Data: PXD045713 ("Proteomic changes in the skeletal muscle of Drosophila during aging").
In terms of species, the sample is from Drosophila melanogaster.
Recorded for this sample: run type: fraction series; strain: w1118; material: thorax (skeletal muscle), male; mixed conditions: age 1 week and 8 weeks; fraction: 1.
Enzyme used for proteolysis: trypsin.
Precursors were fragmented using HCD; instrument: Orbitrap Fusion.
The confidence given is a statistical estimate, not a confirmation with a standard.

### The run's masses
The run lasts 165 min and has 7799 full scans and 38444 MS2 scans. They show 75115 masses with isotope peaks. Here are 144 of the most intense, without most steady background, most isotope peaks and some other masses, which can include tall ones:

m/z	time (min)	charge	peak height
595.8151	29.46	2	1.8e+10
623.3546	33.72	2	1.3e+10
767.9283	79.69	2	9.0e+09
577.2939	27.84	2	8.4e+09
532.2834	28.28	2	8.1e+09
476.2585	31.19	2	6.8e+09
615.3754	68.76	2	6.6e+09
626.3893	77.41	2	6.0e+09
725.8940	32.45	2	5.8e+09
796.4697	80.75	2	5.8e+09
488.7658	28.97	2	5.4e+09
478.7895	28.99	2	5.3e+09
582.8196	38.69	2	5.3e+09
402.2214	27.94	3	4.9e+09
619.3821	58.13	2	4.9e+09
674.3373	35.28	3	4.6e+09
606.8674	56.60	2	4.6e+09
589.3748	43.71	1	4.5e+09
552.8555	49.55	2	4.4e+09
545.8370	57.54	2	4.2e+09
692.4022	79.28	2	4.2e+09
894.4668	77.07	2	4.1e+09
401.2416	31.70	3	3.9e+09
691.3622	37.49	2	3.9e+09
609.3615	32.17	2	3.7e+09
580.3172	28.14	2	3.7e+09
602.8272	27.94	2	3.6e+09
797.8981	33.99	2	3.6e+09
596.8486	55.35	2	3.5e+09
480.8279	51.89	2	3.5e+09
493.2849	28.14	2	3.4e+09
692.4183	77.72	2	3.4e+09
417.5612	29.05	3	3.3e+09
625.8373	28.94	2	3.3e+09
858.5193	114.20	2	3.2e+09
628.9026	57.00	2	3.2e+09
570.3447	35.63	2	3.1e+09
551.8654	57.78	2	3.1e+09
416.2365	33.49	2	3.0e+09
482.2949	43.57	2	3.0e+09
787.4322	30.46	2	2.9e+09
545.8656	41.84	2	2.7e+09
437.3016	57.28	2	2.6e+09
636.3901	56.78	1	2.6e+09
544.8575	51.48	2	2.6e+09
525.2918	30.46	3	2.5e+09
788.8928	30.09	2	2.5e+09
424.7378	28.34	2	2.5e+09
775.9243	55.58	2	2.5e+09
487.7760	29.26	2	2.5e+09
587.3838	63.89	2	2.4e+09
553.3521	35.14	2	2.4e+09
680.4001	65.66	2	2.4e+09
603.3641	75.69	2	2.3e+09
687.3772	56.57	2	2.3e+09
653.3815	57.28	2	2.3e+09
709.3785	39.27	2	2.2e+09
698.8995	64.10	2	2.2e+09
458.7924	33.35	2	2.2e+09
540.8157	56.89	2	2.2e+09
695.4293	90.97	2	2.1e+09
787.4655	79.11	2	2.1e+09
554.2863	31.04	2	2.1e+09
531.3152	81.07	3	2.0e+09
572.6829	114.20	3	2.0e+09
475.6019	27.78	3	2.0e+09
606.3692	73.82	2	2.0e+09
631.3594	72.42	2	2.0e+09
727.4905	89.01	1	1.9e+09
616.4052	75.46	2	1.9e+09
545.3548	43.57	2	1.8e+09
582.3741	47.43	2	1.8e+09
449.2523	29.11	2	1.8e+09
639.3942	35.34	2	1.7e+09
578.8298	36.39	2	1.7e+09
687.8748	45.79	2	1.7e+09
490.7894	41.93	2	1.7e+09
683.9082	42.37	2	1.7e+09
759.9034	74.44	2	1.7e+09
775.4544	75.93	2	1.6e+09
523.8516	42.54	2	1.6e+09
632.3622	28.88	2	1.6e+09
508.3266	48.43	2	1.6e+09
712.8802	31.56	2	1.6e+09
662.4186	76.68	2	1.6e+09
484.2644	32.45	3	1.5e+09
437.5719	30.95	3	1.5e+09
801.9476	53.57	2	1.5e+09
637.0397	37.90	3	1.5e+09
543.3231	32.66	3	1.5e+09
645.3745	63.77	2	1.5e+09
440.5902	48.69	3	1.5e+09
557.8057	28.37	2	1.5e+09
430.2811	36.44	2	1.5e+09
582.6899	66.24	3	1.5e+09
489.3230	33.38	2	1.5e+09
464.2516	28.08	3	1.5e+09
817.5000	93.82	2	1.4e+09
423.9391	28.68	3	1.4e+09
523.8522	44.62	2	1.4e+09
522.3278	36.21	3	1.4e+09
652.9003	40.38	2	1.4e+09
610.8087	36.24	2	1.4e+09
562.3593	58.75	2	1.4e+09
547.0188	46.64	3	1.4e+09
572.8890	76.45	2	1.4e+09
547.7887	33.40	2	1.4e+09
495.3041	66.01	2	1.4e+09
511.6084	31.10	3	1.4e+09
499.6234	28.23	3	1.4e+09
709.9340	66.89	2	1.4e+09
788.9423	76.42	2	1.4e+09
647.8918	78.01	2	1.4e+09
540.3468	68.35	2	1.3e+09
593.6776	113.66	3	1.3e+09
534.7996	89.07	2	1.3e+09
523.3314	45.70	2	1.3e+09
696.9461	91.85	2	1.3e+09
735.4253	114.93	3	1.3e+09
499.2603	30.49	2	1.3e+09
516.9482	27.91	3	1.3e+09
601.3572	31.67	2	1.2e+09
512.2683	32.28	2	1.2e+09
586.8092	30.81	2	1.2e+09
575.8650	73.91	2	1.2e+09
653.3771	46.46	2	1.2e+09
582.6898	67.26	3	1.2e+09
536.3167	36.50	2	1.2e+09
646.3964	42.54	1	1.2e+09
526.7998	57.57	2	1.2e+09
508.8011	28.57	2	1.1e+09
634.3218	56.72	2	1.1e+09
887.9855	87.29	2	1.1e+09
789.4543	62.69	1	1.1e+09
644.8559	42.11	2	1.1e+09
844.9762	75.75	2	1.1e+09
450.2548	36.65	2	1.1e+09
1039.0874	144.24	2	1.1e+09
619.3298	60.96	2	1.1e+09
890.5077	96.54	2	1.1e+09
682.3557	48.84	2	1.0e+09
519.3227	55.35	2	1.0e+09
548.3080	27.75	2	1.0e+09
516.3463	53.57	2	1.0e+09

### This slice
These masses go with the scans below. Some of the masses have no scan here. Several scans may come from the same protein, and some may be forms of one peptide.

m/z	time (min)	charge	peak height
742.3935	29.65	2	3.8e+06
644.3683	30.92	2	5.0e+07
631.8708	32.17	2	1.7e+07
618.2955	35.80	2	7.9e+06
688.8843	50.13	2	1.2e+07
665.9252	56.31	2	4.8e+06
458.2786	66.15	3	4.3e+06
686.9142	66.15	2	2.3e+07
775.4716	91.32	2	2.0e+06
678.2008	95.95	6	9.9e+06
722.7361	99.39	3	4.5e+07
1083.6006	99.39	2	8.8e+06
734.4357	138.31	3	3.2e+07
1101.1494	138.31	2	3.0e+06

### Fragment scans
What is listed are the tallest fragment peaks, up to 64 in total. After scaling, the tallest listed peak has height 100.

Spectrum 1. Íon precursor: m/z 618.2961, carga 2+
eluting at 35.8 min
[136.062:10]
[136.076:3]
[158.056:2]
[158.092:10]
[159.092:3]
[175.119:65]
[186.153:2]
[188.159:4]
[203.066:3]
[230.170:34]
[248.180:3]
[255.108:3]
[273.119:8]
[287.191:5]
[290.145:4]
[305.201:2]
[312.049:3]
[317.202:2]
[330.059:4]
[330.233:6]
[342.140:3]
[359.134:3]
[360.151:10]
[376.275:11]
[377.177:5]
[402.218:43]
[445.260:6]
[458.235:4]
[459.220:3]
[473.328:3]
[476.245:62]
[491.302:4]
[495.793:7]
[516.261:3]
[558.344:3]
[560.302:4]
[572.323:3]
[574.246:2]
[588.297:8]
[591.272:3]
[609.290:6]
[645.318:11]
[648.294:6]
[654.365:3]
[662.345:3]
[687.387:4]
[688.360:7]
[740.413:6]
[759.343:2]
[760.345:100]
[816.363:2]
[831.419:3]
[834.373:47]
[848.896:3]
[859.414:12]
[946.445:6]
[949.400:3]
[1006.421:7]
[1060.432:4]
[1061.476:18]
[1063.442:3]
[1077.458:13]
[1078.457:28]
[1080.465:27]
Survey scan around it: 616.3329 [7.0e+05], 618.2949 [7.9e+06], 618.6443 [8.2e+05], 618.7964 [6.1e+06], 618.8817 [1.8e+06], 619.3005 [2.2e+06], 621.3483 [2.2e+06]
Fragment matches: b5 760.345, y1 175.119, y4 476.245, y7 834.373, b2 402.218, whole tag 230.170, b8 1061.476, b6 859.414, b4 645.318, y1-NH3 158.092, y3-NH3 360.151, y2-NH3 273.119, b3 588.297, prec-H2O^2 609.290, y6 648.294, b7 946.445, y3 377.177, b1 287.191, a3 560.302, y4-H2O 458.235, y2 290.145, int. SD 203.066, a6 831.419, y8 949.400, int. DWG 359.134, y4-NH3 459.220, imm(W) 159.092, y5 591.272, y7-H2O 816.363, y5-NH3 574.246
Peptide call: (tmt)-GDWGDVSDR
P(correct): 99%
From: Putative polypeptide N-acetylgalactosaminyltransferase 9 (Pgant9, Q8MRC9)

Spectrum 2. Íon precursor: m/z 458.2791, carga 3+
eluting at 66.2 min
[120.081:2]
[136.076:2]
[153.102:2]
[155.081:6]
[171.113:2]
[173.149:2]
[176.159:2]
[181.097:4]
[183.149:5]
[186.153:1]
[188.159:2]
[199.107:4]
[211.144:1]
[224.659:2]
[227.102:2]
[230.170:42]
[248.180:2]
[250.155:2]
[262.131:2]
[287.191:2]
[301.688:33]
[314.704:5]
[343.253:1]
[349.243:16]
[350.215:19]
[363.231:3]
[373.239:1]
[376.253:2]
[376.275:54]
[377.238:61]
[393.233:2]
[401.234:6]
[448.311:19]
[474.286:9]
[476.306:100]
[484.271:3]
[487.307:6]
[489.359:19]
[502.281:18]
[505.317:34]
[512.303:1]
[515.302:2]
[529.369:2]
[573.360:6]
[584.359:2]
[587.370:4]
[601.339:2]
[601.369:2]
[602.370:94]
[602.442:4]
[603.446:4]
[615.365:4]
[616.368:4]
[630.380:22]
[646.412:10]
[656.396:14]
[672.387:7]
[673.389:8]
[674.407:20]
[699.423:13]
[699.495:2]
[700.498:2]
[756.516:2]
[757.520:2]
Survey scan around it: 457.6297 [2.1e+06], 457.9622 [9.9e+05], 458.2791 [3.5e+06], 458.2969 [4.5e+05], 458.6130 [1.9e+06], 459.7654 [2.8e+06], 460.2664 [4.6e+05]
Fragment matches: b2 476.306, y3 602.370, b1 377.238, y1 376.275, whole tag 230.170, y2 505.317, y3^2 301.688, b4 674.407, y4^2 350.215, a2 448.311, a1 349.243, b4-H2O 656.396, y4 699.423, a4 646.412, b3 573.360, y2-H2O 487.307, int. PT 199.107, int. PT-H2O 181.097, int. PE 227.102, y3-H2O 584.359, int. PT-CO 171.113, imm(F) 120.081
Peptide call: (tmt)-FVPTPPEK(tmt)
P(correct): 99%
From: LD37882p1 (Dmel\CG42496, E1JGR4)
Apparently also in the isolation window: (tmt)-GNTIGPIIK(tmt) [z=3] - b2 401.234, y2 489.359, b3 502.281, y3 602.442, b4 615.365, b5 672.387, y4 699.495, y5 756.516

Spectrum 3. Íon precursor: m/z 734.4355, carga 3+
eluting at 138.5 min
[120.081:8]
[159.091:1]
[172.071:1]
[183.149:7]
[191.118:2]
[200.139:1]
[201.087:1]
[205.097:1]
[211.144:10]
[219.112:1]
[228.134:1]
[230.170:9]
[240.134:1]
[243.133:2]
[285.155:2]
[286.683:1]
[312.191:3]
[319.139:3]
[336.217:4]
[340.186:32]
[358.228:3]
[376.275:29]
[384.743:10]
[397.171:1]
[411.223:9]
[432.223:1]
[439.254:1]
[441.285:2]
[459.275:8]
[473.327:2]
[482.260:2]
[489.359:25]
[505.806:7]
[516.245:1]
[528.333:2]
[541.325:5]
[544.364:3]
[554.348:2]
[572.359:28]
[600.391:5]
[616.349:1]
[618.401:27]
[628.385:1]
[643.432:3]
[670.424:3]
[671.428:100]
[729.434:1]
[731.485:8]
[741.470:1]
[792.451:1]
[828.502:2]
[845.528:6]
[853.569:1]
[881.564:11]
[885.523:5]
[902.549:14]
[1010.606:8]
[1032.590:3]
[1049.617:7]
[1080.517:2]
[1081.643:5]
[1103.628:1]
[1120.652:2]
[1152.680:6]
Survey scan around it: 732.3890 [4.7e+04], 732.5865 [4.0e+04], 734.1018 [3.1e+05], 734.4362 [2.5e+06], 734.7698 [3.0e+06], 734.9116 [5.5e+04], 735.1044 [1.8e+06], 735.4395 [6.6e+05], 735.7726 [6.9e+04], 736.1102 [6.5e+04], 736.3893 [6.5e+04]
Fragment matches: b4 671.428, int. PLE 340.186, y1 376.275, b3 572.359, y3 618.401, y2 489.359, y6 902.549, b6 881.564, int. PL 211.144, whole tag 230.170, int. PLEA 411.223, imm(F) 120.081, y4 731.485, b2 459.275, b7 1010.606, y7 1049.617, int. PL-CO 183.149, b9 1152.680, y5 845.528, y6-NH3 885.523, y3-H2O 600.391, b8 1081.643, a4 643.432, int. FGN 319.139, b1 358.228, y7-NH3 1032.590, a3 544.364, y5-NH3 828.502, int. PLEAA 482.260, b3-H2O 554.348, int. LE 243.133, y8 1120.652, int. AF-CO 191.118, int. GNL 285.155, int. NL-CO 200.139, int. EA 201.087, a6 853.569, int. NL 228.134, int. AF 219.112, int. VPLE 439.254, y8-NH3 1103.628, int. GN 172.071, int. FG 205.097, int. FGNL 432.223
Peptide call: (tmt)-QTIVPLEAAFGNLEIK(tmt)
P(correct): 99%
From: ER membrane protein complex subunit 2 (EMC2A, Q8SZM8)

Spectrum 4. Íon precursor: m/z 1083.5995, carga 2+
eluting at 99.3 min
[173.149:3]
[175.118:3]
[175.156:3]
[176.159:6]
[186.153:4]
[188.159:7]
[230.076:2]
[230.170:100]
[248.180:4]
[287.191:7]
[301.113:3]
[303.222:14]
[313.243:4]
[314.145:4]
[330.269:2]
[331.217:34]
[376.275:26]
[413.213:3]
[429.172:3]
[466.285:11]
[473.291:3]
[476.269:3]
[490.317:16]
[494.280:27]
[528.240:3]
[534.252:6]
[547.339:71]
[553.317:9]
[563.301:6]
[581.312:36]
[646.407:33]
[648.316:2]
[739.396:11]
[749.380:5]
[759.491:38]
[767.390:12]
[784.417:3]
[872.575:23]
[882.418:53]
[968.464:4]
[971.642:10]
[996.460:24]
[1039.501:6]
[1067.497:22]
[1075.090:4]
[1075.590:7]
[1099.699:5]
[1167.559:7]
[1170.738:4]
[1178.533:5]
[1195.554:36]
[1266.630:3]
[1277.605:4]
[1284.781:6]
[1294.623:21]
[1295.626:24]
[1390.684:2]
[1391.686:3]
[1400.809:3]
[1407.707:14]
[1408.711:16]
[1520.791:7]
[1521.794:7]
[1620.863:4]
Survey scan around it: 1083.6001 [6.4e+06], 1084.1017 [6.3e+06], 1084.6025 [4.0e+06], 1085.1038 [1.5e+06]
Fragment matches: whole tag 230.170, y3 547.339, b5 882.418, y5 759.491, b3 581.312, b8 1195.554, b1 331.217, y4 646.407, b2 494.280, y1 376.275, b9 M+1 1295.626, b6 996.460, y6 872.575, b7 1067.497, b9 1294.623, y2 490.317, b10 M+1 1408.711, a1 303.222, b10 1407.707, b4 767.390, a4 739.396, a2 466.285, y7 971.642, a3 553.317, prec-NH3^2 M+1 1075.590, b11 M+1 1521.794, a8 1167.559, b11 1520.791, y10 1284.781, a7 1039.501, b3-H2O 563.301, y8 1099.699, b8-NH3 1178.533, b4-H2O 749.380, a6 968.464, y9 1170.738, int. NAQ 314.145, b9-NH3 1277.605, prec-NH3^2 1075.090, y2-NH3 473.291, b2-H2O 476.269, int. NAQV 413.213, b10-NH3 M+1 1391.686, a9 1266.630, int. DNAQ 429.172, int. DNA 301.113, b10-NH3 1390.684, int. DN 230.076
Peptide call: (tmt)-TYSWDNAQVILVGNK(tmt)
P(correct): 99%
From: Ras-related protein Rab-3 (Rab3, P25228)

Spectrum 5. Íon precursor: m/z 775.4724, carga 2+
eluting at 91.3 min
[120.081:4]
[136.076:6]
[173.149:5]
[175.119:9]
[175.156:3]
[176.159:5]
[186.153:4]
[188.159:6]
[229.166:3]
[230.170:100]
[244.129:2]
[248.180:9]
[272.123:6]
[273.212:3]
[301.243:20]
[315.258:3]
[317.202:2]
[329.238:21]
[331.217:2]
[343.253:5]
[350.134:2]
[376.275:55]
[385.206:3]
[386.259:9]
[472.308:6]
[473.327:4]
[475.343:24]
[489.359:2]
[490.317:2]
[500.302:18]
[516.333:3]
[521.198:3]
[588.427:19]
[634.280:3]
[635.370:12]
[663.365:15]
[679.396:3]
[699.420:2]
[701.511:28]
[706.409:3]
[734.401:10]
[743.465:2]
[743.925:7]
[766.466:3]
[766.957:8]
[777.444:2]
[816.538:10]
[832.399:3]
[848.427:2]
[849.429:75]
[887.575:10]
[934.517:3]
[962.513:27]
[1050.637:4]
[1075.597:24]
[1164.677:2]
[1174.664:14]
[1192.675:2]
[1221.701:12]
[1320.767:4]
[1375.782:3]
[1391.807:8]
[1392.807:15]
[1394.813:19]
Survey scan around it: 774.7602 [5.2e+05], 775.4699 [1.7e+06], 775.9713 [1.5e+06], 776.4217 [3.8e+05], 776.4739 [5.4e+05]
Fragment matches: whole tag 230.170, b6 849.429, y1 376.275, y4 701.511, b7 962.513, y2 475.343, b8 1075.597, b1 329.238, a1 301.243, y3 588.427, b3 500.302, b4 663.365, b9 1174.664, y9 1221.701, a4 635.370, y6 887.575, y5 816.538, b5 734.401, b2 386.259, prec-NH3^2 766.957, imm(Y) 136.076, a3 472.308, y7 1050.637, prec-H2O^2 766.466, a5 706.409, a7 934.517, b6-NH3 832.399, y8 1164.677, int. YAD 350.134
Peptide call: (tmt)-VGNYADILVK(tmt)
P(correct): 99%
From: Adenosine deaminase-like protein (Ada, Q9VHH7)

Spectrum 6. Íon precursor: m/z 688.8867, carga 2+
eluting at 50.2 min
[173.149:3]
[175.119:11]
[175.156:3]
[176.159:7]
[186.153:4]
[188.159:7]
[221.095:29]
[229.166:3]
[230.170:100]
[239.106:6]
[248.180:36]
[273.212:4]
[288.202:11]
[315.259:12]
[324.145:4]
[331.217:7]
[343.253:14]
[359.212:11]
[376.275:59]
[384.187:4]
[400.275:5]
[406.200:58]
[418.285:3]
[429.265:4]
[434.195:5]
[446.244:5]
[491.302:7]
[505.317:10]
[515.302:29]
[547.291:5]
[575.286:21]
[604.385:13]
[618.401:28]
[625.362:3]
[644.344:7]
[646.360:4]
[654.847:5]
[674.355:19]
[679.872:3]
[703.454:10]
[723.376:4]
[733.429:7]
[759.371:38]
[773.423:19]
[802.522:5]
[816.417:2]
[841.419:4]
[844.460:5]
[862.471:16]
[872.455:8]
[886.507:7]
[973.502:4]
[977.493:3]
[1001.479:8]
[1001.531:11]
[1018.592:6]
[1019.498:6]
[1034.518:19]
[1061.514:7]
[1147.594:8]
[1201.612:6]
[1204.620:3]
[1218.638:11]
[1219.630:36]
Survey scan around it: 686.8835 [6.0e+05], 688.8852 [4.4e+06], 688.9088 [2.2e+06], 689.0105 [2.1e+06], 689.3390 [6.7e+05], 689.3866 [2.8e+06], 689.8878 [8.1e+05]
Fragment matches: whole tag 230.170, y1 376.275, b5 759.371, b3 515.302, y3 618.401, y7 1034.518, y5 862.471, b1 343.253, a1 315.259, y2 505.317, b6 872.455, b4 644.344, y4 733.429, y5-H2O 844.460, b2 400.275, y6 977.493
Peptide call: (tmt)-LGDEDLEK(tmt)
P(correct): 99%
From: UBX domain-containing protein 6 (amls, Q7K0S5)
Apparently also in the isolation window: (tmt)-ESEVVLDK(tmt) [z=2] - b2 446.244, y2 491.302, b3 575.286, y3 604.385, b4 674.355, y4 703.454, b5 773.423, y5 802.522, b6 886.507, b7 1001.531, y7 1018.592

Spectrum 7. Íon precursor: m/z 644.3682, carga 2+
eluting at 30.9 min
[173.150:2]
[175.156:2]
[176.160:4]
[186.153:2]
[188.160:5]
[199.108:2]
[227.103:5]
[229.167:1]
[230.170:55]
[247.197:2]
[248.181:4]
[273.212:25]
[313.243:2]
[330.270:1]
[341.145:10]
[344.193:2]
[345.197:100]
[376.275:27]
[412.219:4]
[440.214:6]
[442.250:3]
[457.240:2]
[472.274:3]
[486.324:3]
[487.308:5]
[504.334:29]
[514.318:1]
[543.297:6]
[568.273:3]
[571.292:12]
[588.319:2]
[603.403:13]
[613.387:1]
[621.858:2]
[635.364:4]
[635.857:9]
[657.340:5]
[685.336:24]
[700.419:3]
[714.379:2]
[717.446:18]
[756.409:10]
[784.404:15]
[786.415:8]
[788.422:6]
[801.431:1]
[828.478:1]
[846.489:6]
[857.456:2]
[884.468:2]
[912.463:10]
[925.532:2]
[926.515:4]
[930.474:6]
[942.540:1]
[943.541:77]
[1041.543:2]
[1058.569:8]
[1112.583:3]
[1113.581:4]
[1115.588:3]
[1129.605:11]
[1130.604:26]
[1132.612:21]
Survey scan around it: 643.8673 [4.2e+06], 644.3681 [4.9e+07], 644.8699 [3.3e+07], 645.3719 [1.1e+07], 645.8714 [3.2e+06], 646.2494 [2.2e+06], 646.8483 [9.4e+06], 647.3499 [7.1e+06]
Fragment matches: b1 345.197, y6 943.541, whole tag 230.170, y2 504.334, y1 376.275, b4 685.336, y4 717.446, b5 784.404, y3 603.403, b3 571.292, b6 912.463, a5 756.409, int. PEN 341.145, prec-NH3^2 635.857, y5 846.489, int. PENV 440.214, a3 543.297, y2-NH3 487.308, int. PE 227.103, a4 657.340, y6-NH3 926.515, prec-H2O^2 635.364, y6^2 472.274, y4-NH3 700.419, b2 442.250, int. PENVQ 568.273, y2-H2O 486.324, int. PE-CO 199.108, a6 884.468, y6-H2O 925.532, y5-H2O 828.478
Peptide call: (tmt)-DPENVQK(tmt)
P(correct): 99%
From: FI21236p1 (rump, Q9VHC7)

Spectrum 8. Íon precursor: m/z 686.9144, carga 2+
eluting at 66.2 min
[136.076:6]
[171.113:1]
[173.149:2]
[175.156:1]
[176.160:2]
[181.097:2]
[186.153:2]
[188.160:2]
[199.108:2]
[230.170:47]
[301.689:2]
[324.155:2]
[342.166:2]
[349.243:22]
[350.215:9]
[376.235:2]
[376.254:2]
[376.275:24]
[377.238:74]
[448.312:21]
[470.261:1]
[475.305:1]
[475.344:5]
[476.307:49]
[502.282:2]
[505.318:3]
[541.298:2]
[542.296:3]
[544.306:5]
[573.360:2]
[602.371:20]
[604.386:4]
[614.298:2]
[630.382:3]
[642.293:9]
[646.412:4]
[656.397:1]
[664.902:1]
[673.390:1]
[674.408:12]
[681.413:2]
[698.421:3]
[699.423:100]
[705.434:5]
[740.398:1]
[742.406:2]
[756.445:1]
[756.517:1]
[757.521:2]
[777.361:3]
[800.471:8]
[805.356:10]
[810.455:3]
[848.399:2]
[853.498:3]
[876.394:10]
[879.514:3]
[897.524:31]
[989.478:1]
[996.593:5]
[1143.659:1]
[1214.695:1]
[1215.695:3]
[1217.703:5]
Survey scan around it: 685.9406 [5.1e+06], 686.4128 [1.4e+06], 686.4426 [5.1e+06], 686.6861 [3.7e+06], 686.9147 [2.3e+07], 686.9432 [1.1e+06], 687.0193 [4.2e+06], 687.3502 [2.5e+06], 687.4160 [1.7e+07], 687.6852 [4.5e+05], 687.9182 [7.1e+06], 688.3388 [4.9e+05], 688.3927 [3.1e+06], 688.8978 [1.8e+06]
The same neutral mass as scan 2, at another charge and at about the same time. Shared peaks include that scan's b2, b3, b4, y1, y2, y3, y4 and y4^2.
Fragment matches: y4 699.423, b1 377.238, b2 476.307, whole tag 230.170, y6 897.524, y1 376.275, a1 349.243, a2 448.312, y3 602.371, b4 674.408, y4^2 350.215, y5 800.471, y7 996.593, a4 646.412, y2 505.318, y6-H2O 879.514, int. PT-H2O 181.097, int. PPE 324.155, int. PT 199.108, b3 573.360, y4-H2O 681.413, int. PT-CO 171.113, b4-H2O 656.397
Peptide call: (tmt)-FVPTPPEK(tmt)
P(correct): 99%
From: LD37882p1 (Dmel\CG42496, E1JGR4)

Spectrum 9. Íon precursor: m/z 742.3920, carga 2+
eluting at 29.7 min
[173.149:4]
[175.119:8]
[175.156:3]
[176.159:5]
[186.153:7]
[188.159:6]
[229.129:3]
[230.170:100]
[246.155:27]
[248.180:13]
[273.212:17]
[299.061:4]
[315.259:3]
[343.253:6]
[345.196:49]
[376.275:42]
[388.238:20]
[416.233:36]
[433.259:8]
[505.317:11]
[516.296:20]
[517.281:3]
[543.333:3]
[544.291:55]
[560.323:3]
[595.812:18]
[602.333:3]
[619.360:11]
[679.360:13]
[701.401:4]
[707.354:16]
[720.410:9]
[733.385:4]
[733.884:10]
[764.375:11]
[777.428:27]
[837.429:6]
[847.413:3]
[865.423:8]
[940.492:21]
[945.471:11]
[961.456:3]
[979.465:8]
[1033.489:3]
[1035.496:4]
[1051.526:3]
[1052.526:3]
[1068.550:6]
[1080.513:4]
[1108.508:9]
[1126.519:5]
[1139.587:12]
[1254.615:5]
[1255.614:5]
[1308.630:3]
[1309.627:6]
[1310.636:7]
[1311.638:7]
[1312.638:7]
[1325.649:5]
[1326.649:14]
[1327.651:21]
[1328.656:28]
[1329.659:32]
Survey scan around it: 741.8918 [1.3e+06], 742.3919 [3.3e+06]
Fragment matches: whole tag 230.170, b3 544.291, b1 345.196, y1 376.275, b2 416.233, y5 777.428, y6 940.492, a2 388.238, a3 516.296, b4 707.354, a4 679.360, y8 1139.587, y3 619.360, y2 505.317, b5 764.375, prec-NH3^2 733.884, y4 720.410, b8 1108.508, b7 979.465, b6 865.423, a6 837.429, y7 1068.550, prec-H2O^2 733.385, a8 1080.513, y3-NH3 602.333, y7-NH3 M+1 1052.526, y7-NH3 1051.526, b6-H2O 847.413, b7-H2O 961.456
Peptide call: (tmt)-DAQYGTNEK(tmt)
P(correct): 99%
From: FI02854p (B5RIJ3)

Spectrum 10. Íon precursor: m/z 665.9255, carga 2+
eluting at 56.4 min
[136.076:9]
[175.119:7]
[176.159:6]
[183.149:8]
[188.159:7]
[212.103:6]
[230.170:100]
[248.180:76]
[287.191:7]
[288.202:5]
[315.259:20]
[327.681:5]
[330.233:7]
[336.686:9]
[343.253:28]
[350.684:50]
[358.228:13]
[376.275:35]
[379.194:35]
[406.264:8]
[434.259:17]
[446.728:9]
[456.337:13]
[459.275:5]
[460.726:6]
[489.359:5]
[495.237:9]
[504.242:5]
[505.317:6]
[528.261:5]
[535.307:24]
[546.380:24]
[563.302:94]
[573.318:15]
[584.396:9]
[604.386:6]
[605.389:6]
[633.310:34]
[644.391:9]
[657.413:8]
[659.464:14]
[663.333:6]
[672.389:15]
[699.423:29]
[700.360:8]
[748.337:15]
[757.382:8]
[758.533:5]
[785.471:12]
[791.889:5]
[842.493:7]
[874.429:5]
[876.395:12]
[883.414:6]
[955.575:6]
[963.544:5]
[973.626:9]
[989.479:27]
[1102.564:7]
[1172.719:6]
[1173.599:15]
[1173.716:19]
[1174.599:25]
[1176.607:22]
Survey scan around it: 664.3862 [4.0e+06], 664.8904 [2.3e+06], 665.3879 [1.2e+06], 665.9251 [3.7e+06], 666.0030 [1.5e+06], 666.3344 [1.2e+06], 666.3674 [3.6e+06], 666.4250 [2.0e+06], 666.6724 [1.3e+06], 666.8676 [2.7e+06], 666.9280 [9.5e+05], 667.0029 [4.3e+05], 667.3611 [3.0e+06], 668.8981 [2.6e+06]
Fragment matches: whole tag 230.170, y1 376.275, y3 546.380, b3 573.318, b4 672.389, y4 659.464, b1 358.228, b5 785.471, a4 644.391, y7 973.626, prec-NH3^2 657.413, b6 842.493, y4^2 330.233, b7 955.575, y2 489.359, b2 459.275, y5 758.533
Peptide call: (tmt)-QTNVIGLK(tmt)
P(correct): 99%
From: Integrin alpha-PS3 (scb, O44386)

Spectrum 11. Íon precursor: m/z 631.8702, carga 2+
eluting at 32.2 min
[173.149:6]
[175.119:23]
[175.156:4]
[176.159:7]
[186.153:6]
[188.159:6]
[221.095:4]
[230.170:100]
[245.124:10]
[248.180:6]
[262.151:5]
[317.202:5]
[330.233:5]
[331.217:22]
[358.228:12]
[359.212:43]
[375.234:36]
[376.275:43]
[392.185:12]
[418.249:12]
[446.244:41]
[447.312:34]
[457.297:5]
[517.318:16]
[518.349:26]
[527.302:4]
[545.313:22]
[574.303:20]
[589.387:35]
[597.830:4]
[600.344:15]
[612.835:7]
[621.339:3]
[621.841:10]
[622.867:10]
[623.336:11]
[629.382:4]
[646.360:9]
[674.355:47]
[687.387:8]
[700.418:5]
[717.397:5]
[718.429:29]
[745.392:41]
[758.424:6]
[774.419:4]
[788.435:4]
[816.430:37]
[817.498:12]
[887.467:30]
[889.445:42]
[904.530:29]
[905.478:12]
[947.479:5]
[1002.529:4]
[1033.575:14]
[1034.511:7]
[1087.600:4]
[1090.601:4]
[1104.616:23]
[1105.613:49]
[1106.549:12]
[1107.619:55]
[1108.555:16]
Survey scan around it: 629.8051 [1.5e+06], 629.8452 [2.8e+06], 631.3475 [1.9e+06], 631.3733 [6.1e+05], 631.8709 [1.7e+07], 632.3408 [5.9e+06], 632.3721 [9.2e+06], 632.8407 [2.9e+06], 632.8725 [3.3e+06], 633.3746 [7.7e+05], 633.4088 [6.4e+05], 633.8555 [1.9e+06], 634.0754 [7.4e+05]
Fragment matches: whole tag 230.170, b4 674.355, y1 376.275, b1 359.212, b5 745.392, b2 446.244, b6 816.430, y4 589.387, y2 447.312, b7 887.467, y7 904.530, y5 718.429, y3 518.349, b3 545.313, a1 331.217, a3 517.318, y6 817.498, a2 418.249, prec-H2O^2 622.867, a4 646.360, a5 717.397, y5-H2O 700.418, a6 788.435, b3-H2O 527.302
Peptide call: (tmt)-ESVEAAAK(tmt)
P(correct): 99%
From: Uncharacterized protein, isoform A (Dmel\CG46320, A0A1L4AAF3)

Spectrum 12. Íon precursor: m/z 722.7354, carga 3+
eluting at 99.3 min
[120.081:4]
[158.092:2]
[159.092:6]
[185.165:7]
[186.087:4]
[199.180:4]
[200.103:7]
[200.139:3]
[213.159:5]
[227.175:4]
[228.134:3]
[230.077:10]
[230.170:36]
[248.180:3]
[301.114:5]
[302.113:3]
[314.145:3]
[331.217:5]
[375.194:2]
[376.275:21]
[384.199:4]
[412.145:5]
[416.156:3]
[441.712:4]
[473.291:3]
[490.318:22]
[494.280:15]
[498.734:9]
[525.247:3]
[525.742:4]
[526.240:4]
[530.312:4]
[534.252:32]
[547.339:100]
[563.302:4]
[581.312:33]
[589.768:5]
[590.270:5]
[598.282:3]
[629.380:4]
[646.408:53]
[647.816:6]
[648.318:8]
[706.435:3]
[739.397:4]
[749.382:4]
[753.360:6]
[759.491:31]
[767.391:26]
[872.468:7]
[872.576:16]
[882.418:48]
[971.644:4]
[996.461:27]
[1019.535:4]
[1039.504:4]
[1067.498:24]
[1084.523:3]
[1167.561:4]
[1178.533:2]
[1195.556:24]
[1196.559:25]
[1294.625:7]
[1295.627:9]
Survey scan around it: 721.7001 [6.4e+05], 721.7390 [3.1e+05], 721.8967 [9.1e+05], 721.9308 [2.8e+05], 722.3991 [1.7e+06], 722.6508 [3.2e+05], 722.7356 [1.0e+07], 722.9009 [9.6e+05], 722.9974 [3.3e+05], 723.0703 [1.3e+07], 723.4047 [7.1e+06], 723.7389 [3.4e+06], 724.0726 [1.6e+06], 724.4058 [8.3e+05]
The same neutral mass as scan 4, at another charge and at about the same time. The peaks in common include that scan's b9, y1, y2, y3, y4, y5, y6 and y7.
Fragment matches: y3 547.339, y4 646.408, b5 882.418, whole tag 230.170, b3 581.312, y5 759.491, b6 996.461, b4 767.391, b8 M+1 1196.559, b8 1195.556, b7 1067.498, y2 490.318, y1 376.275, y6 872.576, b2 494.280, int. DN 230.077, b9 M+1 1295.627, b9 1294.625, int. VI-CO 185.165, int. AQ 200.103, imm(W) 159.092, b1 331.217, int. DNA 301.114, int. VI 213.159, b3-H2O 563.302, a8 1167.561, int. IL-CO 199.180, y3-NH3 530.312, int. NA 186.087, y7 971.644, y4-NH3 629.380, a7 1039.504, int. IL 227.175, a4 739.397, b4-H2O 749.382, int. QV-CO 200.139, int. WD 302.113, int. QV 228.134, y2-NH3 473.291, int. WDN 416.156, int. NAQ 314.145, int. NA-CO 158.092, b8-NH3 1178.533
Peptide call: (tmt)-TYSWDNAQVILVGNK(tmt)
P(correct): 99%
From: Ras-related protein Rab-3 (Rab3, P25228)

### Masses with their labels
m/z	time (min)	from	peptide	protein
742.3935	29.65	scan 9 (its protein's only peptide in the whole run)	(tmt)-DAQYGTNEK(tmt)	FI02854p (B5RIJ3) (rests on one peptide)
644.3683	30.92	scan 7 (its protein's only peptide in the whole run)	(tmt)-DPENVQK(tmt)	rump (rests on one peptide)
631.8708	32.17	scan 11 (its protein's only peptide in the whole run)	(tmt)-ESVEAAAK(tmt)	Uncharacterized protein, isoform A (A0A1L4AAF3) (rests on one peptide)
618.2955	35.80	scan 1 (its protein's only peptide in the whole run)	(tmt)-GDWGDVSDR	Pgant9 (rests on one peptide)
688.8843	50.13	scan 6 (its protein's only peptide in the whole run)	(tmt)-LGDEDLEK(tmt)	amls (rests on one peptide)
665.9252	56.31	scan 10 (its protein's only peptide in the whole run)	(tmt)-QTNVIGLK(tmt)	scb (rests on one peptide)
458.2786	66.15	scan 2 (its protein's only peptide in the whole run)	(tmt)-FVPTPPEK(tmt)	LD37882p1 (E1JGR4) (rests on one peptide)
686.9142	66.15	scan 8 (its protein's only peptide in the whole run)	(tmt)-FVPTPPEK(tmt)	LD37882p1 (E1JGR4) (rests on one peptide)
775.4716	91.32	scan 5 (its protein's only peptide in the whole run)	(tmt)-VGNYADILVK(tmt)	Ada (rests on one peptide)
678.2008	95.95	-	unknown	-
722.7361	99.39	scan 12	(tmt)-TYSWDNAQVILVGNK(tmt)	Rab3
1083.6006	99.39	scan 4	(tmt)-TYSWDNAQVILVGNK(tmt)	Rab3
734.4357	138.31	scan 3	(tmt)-QTIVPLEAAFGNLEIK(tmt)	EMC2A
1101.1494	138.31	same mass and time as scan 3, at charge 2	(tmt)-QTIVPLEAAFGNLEIK(tmt)	EMC2A